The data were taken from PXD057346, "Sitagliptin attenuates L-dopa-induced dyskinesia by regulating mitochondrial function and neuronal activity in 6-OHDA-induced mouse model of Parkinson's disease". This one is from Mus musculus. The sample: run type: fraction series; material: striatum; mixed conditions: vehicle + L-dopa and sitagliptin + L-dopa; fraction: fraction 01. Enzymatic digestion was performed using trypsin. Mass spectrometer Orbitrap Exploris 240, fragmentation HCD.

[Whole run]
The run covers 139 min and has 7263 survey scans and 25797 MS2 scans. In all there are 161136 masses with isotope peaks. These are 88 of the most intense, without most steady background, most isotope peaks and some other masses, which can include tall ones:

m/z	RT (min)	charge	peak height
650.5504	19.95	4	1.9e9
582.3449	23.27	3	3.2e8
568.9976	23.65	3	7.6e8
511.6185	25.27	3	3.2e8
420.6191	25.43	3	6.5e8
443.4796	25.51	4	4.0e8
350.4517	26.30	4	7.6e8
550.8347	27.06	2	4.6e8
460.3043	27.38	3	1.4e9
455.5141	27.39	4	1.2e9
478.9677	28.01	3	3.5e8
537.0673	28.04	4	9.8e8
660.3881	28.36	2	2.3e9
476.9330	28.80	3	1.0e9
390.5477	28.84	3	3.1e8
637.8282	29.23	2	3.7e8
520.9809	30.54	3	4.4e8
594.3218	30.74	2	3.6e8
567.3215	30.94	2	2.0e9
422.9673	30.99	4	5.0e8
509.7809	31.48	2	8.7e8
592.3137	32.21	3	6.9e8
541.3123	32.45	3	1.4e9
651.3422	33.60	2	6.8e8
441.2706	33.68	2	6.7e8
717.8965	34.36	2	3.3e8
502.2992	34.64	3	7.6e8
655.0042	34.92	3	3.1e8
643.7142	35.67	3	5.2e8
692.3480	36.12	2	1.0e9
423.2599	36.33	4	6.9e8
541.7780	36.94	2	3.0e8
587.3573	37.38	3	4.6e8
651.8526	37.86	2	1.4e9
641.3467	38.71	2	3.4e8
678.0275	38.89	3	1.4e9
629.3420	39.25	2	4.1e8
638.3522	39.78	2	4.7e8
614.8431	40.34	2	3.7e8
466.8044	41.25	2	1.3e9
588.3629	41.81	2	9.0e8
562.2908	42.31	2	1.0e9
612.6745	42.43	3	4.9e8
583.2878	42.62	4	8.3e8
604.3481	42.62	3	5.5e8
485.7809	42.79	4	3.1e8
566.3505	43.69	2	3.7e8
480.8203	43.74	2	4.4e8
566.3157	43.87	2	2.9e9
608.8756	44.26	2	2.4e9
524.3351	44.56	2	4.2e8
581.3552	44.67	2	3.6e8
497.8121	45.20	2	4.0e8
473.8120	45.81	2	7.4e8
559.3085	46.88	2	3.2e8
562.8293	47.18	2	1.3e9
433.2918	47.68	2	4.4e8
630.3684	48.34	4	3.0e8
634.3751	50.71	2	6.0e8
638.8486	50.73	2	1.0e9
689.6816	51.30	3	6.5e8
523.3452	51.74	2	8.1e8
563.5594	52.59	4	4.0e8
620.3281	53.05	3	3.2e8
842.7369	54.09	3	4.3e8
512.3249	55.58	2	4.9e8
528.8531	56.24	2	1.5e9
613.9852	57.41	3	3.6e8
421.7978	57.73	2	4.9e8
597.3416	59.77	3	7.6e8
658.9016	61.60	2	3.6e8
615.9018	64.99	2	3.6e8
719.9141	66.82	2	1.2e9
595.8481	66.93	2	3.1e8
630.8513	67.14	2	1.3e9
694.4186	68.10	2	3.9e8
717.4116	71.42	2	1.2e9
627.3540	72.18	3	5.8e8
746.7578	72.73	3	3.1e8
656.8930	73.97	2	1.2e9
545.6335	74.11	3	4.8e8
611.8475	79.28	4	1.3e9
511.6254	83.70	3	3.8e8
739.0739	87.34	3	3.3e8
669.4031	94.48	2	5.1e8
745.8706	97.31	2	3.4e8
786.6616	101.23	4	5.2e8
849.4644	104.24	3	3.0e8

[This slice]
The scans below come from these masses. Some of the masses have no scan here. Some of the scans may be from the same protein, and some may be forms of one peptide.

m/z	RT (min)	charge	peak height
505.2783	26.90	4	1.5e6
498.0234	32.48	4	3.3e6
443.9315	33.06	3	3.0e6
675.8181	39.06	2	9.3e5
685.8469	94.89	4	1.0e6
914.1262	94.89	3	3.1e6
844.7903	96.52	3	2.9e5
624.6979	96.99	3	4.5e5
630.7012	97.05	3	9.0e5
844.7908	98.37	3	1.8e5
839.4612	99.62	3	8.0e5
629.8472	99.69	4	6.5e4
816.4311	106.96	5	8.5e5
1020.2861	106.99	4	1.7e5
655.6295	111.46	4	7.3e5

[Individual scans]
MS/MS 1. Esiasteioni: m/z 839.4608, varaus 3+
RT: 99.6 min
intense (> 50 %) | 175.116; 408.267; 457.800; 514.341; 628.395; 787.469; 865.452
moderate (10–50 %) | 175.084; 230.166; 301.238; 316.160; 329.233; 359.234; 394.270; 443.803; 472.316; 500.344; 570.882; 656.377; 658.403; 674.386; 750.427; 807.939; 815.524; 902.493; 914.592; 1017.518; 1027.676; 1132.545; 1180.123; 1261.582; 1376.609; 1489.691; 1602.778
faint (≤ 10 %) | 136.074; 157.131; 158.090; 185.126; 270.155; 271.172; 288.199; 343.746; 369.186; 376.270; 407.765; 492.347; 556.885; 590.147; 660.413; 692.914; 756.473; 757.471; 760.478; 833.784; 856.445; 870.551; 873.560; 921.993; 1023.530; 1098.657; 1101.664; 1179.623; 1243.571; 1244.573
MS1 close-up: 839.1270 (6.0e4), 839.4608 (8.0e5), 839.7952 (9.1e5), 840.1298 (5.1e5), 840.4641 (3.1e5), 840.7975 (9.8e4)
Possible peptides:
1. (tmt)-VK(tmt)EVLLDEDDDLW(ox)IALR	fairly high
Protein: Syntaxin-binding protein 1 (Stxbp1, O08599)
Annotated peaks: [(408.267, "b3^2"), (787.469, "y6"), (457.800, "b4^2"), (628.395, "b7^2"), (865.452, "b11^2"), (514.341, "b5^2"), (175.116, "y1"), (230.166, "tag ion"), (902.493, "y7"), (1261.582, "y10"), (1376.609, "y11"), (1017.518, "y8"), (1489.691, "y12"), (570.882, "b6^2"), (750.427, "b9^2"), (674.386, "y5"), (472.316, "y4"), (914.592, "b4"), (329.233, "b1"), (807.939, "b10^2"), (1132.545, "y9"), (815.524, "b3"), (359.234, "y3"), (316.160, "internal-LW(ox)"), (1602.778, "y13"), (1027.676, "b5"), (301.238, "a1"), (692.914, "b8^2"), (921.993, "b12^2"), (158.090, "y1-NH3"), (343.746, "b2^2"), (271.172, "y2-NH3"), (288.199, "y2"), (856.445, "b11-H2O^2"), (1244.573, "y10-H2O+i"), (833.784, "precursor-NH3^3"), (185.126, "internal-IA"), (1243.571, "y10-H2O"), (157.131, "internal-IA-CO")]

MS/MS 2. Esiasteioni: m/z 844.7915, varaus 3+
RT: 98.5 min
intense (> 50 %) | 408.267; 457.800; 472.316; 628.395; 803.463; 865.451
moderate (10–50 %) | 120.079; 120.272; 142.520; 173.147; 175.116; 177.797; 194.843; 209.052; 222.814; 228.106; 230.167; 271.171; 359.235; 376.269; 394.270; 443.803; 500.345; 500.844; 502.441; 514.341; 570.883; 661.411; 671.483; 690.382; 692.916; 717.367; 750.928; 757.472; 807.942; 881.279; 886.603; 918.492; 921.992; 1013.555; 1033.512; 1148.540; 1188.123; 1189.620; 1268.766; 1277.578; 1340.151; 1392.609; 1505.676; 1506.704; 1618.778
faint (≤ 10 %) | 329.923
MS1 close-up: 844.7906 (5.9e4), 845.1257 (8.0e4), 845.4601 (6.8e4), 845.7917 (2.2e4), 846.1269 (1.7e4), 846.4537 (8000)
Against scan 1, the neutral mass is about 15.99 Da heavier. Recurring here: scan 1's b7^2, b8^2, b10^2, b11^2, b12^2, y1, y3 and y4. Moved by the same mass: scan 1's y5 to 690.382, y6 to 803.463, y7 to 918.492, y8 to 1033.512, y9 to 1148.540.
Possible peptides:
1. (tmt)-VK(tmt)EVLLDEDDDLW(diox)IALR	fairly high
Protein: Syntaxin-binding protein 1 (Stxbp1, O08599)
Annotated peaks: [(408.267, "b3^2"), (865.451, "b11^2"), (457.800, "b4^2"), (472.316, "y4"), (803.463, "y6"), (628.395, "b7^2"), (175.116, "y1"), (230.167, "tag ion"), (514.341, "b5^2"), (1392.609, "y11"), (918.492, "y7"), (1277.578, "y10"), (692.916, "b8^2"), (807.942, "b10^2"), (1618.778, "y13"), (570.883, "b6^2"), (1033.512, "y8"), (921.992, "b12^2"), (359.235, "y3"), (271.171, "y2-NH3"), (690.382, "y5"), (1505.676, "y12"), (1148.540, "y9")]

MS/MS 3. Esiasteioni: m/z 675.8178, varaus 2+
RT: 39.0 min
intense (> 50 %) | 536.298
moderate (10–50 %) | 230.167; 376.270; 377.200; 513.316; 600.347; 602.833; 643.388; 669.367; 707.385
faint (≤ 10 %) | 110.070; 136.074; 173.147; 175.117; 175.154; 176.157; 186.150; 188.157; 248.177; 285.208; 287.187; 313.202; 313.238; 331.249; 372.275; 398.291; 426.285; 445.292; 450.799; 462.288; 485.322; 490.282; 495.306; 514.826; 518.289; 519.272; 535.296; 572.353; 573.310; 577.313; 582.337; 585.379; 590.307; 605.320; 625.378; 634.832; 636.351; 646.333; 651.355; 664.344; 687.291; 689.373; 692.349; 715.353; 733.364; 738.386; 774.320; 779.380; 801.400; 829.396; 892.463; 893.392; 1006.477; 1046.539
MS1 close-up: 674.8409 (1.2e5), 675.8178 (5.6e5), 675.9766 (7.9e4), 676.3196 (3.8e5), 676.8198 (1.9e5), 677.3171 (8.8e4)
Possible peptides:
1. (tmt)-M(ox)LSSC(triox)C(cam)K(tmt)	fairly high
Protein: Syntaxin-binding protein 1 (Stxbp1, O08599)
Annotated peaks: [(536.298, "y2"), (376.270, "y1"), (230.167, "tag ion"), (600.347, "b4-CH4SO"), (377.200, "b1"), (513.316, "b3-CH4SO"), (664.344, "b4"), (426.285, "b2-CH4SO"), (577.313, "b3"), (490.282, "b2"), (687.291, "y3"), (646.333, "b4-H2O"), (462.288, "a2"), (519.272, "y2-NH3"), (636.351, "a4"), (518.289, "y2-H2O"), (774.320, "y4")]

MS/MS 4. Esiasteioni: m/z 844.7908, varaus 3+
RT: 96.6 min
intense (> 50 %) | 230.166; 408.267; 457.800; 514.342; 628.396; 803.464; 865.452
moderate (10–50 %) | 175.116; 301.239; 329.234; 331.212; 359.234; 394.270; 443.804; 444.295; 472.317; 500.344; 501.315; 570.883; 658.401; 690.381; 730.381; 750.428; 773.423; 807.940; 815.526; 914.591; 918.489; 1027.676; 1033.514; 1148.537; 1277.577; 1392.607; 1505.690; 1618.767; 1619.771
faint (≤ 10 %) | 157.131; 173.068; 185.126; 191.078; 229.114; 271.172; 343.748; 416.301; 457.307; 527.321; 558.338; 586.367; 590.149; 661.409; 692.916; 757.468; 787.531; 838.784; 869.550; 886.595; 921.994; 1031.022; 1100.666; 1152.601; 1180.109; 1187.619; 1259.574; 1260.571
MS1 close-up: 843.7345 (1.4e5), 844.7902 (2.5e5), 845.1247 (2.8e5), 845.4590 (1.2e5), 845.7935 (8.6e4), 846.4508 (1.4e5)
Same precursor as scan 2, but 2 min earlier. Shared peaks include that scan's y6, y7, y8, y9, y10, y11, y12 and y13.
Possible peptides:
1. (tmt)-VK(tmt)EVLLDEDDDLW(diox)IALR	fairly high
Protein: Syntaxin-binding protein 1 (Stxbp1, O08599)
Annotated peaks: [(408.267, "b3^2"), (865.452, "b11^2"), (457.800, "b4^2"), (628.396, "b7^2"), (514.342, "b5^2"), (803.464, "y6"), (230.166, "tag ion"), (175.116, "y1"), (472.317, "y4"), (1392.607, "y11"), (1033.514, "y8"), (1277.577, "y10"), (918.489, "y7"), (570.883, "b6^2"), (1505.690, "y12"), (690.381, "y5"), (1148.537, "y9"), (750.428, "b9^2"), (807.940, "b10^2"), (815.526, "b3"), (359.234, "y3"), (1619.771, "y13+i"), (914.591, "b4"), (1027.676, "b5"), (301.239, "a1"), (1618.767, "y13"), (329.234, "b1"), (586.367, "internal-K(tmt)EV"), (271.172, "y2-NH3"), (692.916, "b8^2"), (921.994, "b12^2"), (838.784, "precursor-H2O^3"), (1031.022, "b13^2"), (1260.571, "y10-H2O+i"), (157.131, "internal-IA-CO"), (787.531, "a3"), (185.126, "internal-IA"), (343.748, "b2^2"), (229.114, "internal-EV"), (886.595, "a4"), (1259.574, "y10-H2O")]

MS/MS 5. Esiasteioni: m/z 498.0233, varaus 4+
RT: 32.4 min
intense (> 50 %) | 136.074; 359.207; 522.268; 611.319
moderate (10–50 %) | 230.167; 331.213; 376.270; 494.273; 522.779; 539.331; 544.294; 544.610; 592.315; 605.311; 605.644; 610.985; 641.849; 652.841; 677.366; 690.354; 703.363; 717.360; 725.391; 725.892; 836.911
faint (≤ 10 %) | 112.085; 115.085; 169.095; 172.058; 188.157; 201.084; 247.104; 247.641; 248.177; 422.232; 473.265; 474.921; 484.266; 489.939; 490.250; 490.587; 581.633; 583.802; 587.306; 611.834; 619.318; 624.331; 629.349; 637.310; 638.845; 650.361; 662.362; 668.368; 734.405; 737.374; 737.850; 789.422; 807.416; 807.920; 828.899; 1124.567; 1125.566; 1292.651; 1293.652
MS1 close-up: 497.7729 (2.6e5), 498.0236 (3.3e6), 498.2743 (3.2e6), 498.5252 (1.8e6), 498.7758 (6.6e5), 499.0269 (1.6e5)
Possible peptides:
1. (tmt)-EYPAVRYRGEYK(tmt)	high
Protein: Syntaxin-binding protein 1 (Stxbp1, O08599)
Annotated peaks: [(522.268, "b2"), (136.074, "Y immonium"), (359.207, "b1"), (230.167, "tag ion"), (376.270, "y1"), (641.849, "y8-NH3^2"), (677.366, "y9-NH3^2"), (725.892, "y10-NH3^2"), (539.331, "y2"), (690.354, "b4"), (592.315, "y7-NH3^2"), (717.360, "b10-NH3^2"), (544.294, "y11^3"), (494.273, "a2"), (725.391, "y4"), (652.841, "b9-NH3^2"), (522.779, "y6^2"), (331.213, "a1"), (662.362, "a4"), (734.405, "y10^2"), (668.368, "y3"), (489.939, "y10^3"), (473.265, "b6^2"), (624.331, "b8-NH3^2"), (650.361, "y8^2"), (422.232, "b8^3"), (169.095, "internal-PA"), (112.085, "R-NH3 immonium"), (619.318, "b3"), (789.422, "b5")]

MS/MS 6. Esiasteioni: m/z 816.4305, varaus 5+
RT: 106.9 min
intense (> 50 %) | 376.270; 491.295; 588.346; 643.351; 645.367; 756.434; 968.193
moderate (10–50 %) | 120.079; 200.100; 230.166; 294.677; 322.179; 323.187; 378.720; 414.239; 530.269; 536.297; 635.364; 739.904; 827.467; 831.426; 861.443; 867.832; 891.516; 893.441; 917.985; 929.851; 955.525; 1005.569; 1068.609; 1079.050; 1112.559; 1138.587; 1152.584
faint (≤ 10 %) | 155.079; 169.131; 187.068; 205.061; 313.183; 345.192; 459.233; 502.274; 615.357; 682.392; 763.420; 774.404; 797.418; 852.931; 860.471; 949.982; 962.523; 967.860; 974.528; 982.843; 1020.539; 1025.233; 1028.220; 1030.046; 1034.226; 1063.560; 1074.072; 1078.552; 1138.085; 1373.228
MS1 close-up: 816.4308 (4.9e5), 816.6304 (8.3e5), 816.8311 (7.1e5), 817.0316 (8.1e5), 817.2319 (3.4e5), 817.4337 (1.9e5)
Possible peptides:
1. (tmt)-DNALLAQLIQDK(tmt)LDAYK(tmt)ADDPTM(ox)GEGPDK(tmt)	high
Protein: Syntaxin-binding protein 1 (Stxbp1, O08599)
Annotated peaks: [(643.351, "b4"), (645.367, "y4"), (588.346, "y3"), (376.270, "y1"), (968.193, "b20^3"), (756.434, "b5"), (491.295, "y2"), (530.269, "b3"), (294.677, "y3^2"), (230.166, "tag ion"), (955.525, "b7"), (827.467, "b6"), (831.426, "y6"), (929.851, "b19^3"), (323.187, "y4^2"), (1005.569, "b14^2"), (1068.609, "b8"), (867.832, "b17^3"), (200.100, "internal-AQ"), (1112.559, "y9-CH4SO"), (891.516, "b12^2"), (774.404, "y5"), (502.274, "a3"), (459.233, "b2"), (205.061, "internal-M(ox)G"), (1034.226, "b22^3"), (615.357, "a4"), (155.079, "internal-GP"), (313.183, "internal-LAQ"), (187.068, "internal-DA"), (345.192, "b1")]

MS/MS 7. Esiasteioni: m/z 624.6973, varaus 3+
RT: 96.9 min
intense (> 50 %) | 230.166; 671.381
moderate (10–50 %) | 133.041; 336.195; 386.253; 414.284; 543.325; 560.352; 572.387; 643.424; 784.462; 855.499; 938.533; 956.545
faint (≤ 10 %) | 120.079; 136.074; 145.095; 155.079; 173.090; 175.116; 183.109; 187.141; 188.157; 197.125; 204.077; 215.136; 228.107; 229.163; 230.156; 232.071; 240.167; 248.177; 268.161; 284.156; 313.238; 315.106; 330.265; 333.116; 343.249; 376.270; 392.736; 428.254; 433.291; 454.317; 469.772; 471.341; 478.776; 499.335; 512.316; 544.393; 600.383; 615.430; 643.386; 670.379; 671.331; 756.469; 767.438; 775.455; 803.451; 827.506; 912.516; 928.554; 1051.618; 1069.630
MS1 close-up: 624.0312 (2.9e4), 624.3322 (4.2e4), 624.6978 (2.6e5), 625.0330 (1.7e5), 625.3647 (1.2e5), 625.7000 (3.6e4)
Possible peptides:
1. (tmt)-LAEQIATLC(cam)AT(-h2o)LK(tmt)	low
Protein: Syntaxin-binding protein 1 (Stxbp1, O08599), if the peptide is right
Annotated peaks: [(671.381, "b4"), (230.166, "tag ion"), (784.462, "b5"), (543.325, "b3"), (855.499, "b6"), (938.533, "b7-H2O"), (572.387, "y3"), (956.545, "b7"), (133.041, "C(cam) immonium"), (643.424, "y4"), (414.284, "b2"), (803.451, "y5"), (643.386, "a4"), (471.341, "y2-H2O"), (315.106, "internal-C(cam)AT(-h2o)"), (204.077, "internal-C(cam)A-CO"), (187.141, "internal-TL-CO"), (756.469, "a5"), (268.161, "internal-AT(-h2o)L"), (343.249, "b1"), (232.071, "internal-C(cam)A"), (928.554, "a7"), (155.079, "internal-AT(-h2o)"), (173.090, "internal-AT"), (376.270, "y1"), (197.125, "internal-T(-h2o)L"), (767.438, "b5-NH3"), (1069.630, "b8"), (145.095, "internal-AT-CO"), (827.506, "a6"), (215.136, "internal-TL"), (1051.618, "b8-H2O")]

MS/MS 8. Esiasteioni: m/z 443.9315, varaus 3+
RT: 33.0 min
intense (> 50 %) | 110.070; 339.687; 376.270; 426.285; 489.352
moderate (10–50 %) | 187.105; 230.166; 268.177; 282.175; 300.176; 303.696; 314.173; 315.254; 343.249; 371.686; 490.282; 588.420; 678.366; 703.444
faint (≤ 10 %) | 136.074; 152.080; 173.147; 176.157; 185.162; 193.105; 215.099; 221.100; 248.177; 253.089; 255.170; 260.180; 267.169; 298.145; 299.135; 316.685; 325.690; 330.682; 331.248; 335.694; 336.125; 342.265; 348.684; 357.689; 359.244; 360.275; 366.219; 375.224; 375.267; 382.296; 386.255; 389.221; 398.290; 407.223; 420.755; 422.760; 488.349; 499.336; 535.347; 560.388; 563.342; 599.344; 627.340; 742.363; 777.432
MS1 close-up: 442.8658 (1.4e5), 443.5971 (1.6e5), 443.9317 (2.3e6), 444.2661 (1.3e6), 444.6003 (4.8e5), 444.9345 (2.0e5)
Possible peptides:
1. (tmt)-IM(ox)HDVIK(tmt)	high
Protein: Syntaxin-binding protein 1 (Stxbp1, O08599)
Annotated peaks: [(110.070, "H immonium"), (489.352, "y2"), (376.270, "y1"), (426.285, "b2-CH4SO"), (371.686, "b4^2"), (588.420, "y3"), (230.166, "tag ion"), (490.282, "b2"), (343.249, "b1"), (703.444, "y4"), (315.254, "a1"), (678.366, "b4-CH4SO"), (314.173, "b3^2"), (187.105, "internal-DV-CO"), (563.342, "b3-CH4SO"), (253.089, "internal-HD"), (742.363, "b4"), (627.340, "b3"), (777.432, "b5-CH4SO"), (599.344, "a3"), (420.755, "y5^2"), (359.244, "y1-NH3"), (215.099, "internal-DV")]

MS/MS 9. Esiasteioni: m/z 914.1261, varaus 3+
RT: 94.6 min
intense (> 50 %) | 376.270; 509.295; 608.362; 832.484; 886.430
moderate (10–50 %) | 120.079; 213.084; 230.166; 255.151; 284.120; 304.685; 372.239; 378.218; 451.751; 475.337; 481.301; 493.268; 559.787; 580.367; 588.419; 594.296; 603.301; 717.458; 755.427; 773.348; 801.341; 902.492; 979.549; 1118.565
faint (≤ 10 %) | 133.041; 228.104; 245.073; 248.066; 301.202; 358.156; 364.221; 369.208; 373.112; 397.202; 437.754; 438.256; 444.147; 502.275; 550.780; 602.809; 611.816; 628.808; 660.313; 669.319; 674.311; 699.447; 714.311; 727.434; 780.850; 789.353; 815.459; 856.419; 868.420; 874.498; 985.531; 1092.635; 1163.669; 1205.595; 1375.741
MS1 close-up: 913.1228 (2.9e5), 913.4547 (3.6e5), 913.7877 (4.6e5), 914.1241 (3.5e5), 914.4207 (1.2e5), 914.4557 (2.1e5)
Possible peptides:
1. (tmt)-AAHVFFTDSC(cam)PDALFN(deam)ELVK(tmt)	high
Protein: Syntaxin-binding protein 1 (Stxbp1, O08599)
Annotated peaks: [(509.295, "b3"), (608.362, "b4"), (832.484, "y5"), (376.270, "y1"), (755.427, "b5"), (717.458, "y4"), (284.120, "internal-PDA"), (979.549, "y6"), (588.419, "y3"), (304.685, "b4^2"), (378.218, "b5^2"), (475.337, "y2"), (120.079, "F immonium"), (559.787, "b8^2"), (213.084, "internal-PD"), (230.166, "tag ion"), (372.239, "b2"), (255.151, "b3^2"), (902.492, "b6"), (603.301, "b9^2"), (451.751, "b6^2"), (594.296, "b9-H2O^2"), (1118.565, "b8"), (481.301, "a3"), (493.268, "b7-H2O^2"), (580.367, "a4"), (789.353, "b12^2"), (133.041, "C(cam) immonium"), (674.311, "b10-H2O^2"), (874.498, "a6"), (1205.595, "b9"), (699.447, "y4-H2O"), (397.202, "internal-PDAL"), (1092.635, "y7"), (550.780, "b8-H2O^2"), (502.275, "b7^2"), (301.202, "b1"), (245.073, "internal-N(deam)E"), (358.156, "internal-N(deam)EL"), (985.531, "b7-H2O"), (248.066, "internal-SC(cam)"), (1375.741, "y10"), (373.112, "internal-C(cam)PD"), (1163.669, "y8"), (444.147, "internal-C(cam)PDA"), (727.434, "a5"), (815.459, "y5-NH3")]

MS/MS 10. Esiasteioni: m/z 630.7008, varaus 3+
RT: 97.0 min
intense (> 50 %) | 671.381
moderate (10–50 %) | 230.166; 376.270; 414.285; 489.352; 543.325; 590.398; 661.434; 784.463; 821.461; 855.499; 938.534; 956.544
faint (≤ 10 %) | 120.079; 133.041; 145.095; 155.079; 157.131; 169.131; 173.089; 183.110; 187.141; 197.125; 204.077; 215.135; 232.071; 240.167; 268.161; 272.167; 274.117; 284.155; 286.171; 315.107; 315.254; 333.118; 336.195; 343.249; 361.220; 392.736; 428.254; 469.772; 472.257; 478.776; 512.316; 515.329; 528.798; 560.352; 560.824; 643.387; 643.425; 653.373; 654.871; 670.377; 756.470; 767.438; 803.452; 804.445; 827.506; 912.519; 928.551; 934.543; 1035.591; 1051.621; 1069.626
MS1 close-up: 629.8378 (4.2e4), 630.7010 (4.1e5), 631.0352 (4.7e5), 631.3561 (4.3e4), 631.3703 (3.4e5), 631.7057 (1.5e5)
Possible peptides:
1. (tmt)-LAEQIATLC(cam)ATLK(tmt)	high
Protein: Syntaxin-binding protein 1 (Stxbp1, O08599)
Annotated peaks: [(671.381, "b4"), (376.270, "y1"), (590.398, "y3"), (784.463, "b5"), (489.352, "y2"), (661.434, "y4"), (543.325, "b3"), (938.534, "b7-H2O"), (821.461, "y5"), (855.499, "b6"), (230.166, "tag ion"), (956.544, "b7"), (414.285, "b2"), (643.387, "a4"), (133.041, "C(cam) immonium"), (187.141, "internal-TL-CO"), (315.107, "internal-C(cam)AT-H2O"), (343.249, "b1"), (268.161, "internal-IAT-H2O"), (756.470, "a5"), (204.077, "internal-C(cam)A-CO"), (934.543, "y6"), (803.452, "y5-H2O"), (333.118, "internal-C(cam)AT"), (173.089, "internal-AT"), (643.425, "y4-H2O"), (232.071, "internal-C(cam)A"), (197.125, "internal-TL-H2O"), (155.079, "internal-AT-H2O"), (1035.591, "y7"), (515.329, "a3"), (1051.621, "b8-H2O"), (315.254, "a1"), (653.373, "b4-H2O"), (274.117, "internal-LC(cam)"), (827.506, "a6"), (1069.626, "b8"), (215.135, "internal-TL"), (928.551, "a7"), (767.438, "b5-NH3"), (145.095, "internal-AT-CO"), (286.171, "internal-IAT")]

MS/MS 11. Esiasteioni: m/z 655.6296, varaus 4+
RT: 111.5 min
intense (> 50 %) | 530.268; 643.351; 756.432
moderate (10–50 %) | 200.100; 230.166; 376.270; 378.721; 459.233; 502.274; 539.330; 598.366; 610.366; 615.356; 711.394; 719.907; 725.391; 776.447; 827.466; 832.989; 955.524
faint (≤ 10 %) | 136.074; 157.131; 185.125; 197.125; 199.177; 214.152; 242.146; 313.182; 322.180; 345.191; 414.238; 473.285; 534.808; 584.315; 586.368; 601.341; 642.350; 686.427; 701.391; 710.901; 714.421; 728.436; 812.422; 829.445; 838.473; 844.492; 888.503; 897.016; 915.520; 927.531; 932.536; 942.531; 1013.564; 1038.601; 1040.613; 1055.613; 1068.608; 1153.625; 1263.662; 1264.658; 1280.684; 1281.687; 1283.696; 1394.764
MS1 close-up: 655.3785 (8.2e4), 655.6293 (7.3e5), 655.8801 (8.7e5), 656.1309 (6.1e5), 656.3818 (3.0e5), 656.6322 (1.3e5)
Relative to scan 6, this peptide measures about 1458.63 Da lighter. Recurring here: scan 6's b2, b3, b4, b5, b6, b7, b8 and y1.
Possible peptides:
1. (tmt)-DNALLAQLIQDK(tmt)LDAYK(tmt)	high
Protein: Syntaxin-binding protein 1 (Stxbp1, O08599)
Annotated peaks: [(643.351, "b4"), (530.268, "b3"), (756.432, "b5"), (719.907, "y8^2"), (776.447, "y9^2"), (610.366, "y3"), (827.466, "b6"), (598.366, "y6^2"), (955.524, "b7"), (230.166, "tag ion"), (539.330, "y2"), (725.391, "y4"), (376.270, "y1"), (832.989, "y10^2"), (711.394, "y8-NH3^2"), (615.356, "a4"), (200.100, "internal-AQ"), (459.233, "b2"), (502.274, "a3"), (838.473, "y5"), (601.341, "internal-QDK(tmt)"), (897.016, "y11^2"), (888.503, "y11-NH3^2"), (586.368, "internal-DK(tmt)L"), (714.421, "internal-IQDK(tmt)"), (313.182, "internal-LAQ"), (728.436, "a5"), (1068.608, "b8"), (927.531, "a7"), (701.391, "internal-DK(tmt)LD"), (214.152, "internal-QL-CO"), (242.146, "internal-QL"), (185.125, "internal-AL"), (136.074, "Y immonium"), (1040.613, "a8"), (932.536, "y12^2"), (710.901, "y8-H2O^2"), (345.191, "b1"), (473.285, "internal-DK(tmt)"), (157.131, "internal-AL-CO")]

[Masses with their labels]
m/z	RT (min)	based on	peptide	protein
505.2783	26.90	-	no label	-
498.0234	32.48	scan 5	(tmt)-EYPAVRYRGEYK(tmt)	Stxbp1
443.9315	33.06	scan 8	(tmt)-IM(ox)HDVIK(tmt)	Stxbp1
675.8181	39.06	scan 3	(tmt)-M(ox)LSSC(triox)C(cam)K(tmt)	Stxbp1
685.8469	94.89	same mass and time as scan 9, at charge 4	(tmt)-AAHVFFTDSC(cam)PDALFN(deam)ELVK(tmt)	Stxbp1
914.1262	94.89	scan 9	(tmt)-AAHVFFTDSC(cam)PDALFN(deam)ELVK(tmt)	Stxbp1
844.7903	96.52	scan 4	(tmt)-VK(tmt)EVLLDEDDDLW(diox)IALR	Stxbp1
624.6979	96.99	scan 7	(tmt)-LAEQIATLC(cam)AT(-h2o)LK(tmt) (only a guess)	Stxbp1, if the peptide is right
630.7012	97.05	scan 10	(tmt)-LAEQIATLC(cam)ATLK(tmt)	Stxbp1
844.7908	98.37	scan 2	(tmt)-VK(tmt)EVLLDEDDDLW(diox)IALR	Stxbp1
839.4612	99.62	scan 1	(tmt)-VK(tmt)EVLLDEDDDLW(ox)IALR	Stxbp1
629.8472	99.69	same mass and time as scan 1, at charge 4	(tmt)-VK(tmt)EVLLDEDDDLW(ox)IALR	Stxbp1
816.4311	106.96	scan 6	(tmt)-DNALLAQLIQDK(tmt)LDAYK(tmt)ADDPTM(ox)GEGPDK(tmt)	Stxbp1
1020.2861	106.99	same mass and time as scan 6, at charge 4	(tmt)-DNALLAQLIQDK(tmt)LDAYK(tmt)ADDPTM(ox)GEGPDK(tmt)	Stxbp1
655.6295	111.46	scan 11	(tmt)-DNALLAQLIQDK(tmt)LDAYK(tmt)	Stxbp1

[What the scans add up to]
- Scans 1, 2, 3, 4, 5, 6, 8, 9, 10 and 11: 8 peptides of Syntaxin-binding protein 1 (Stxbp1, O08599). These scans cover residues 14-20, 40-46, 101-120, 172-225 and 276-292 of its 594 residues. Scan 7 may belong here too.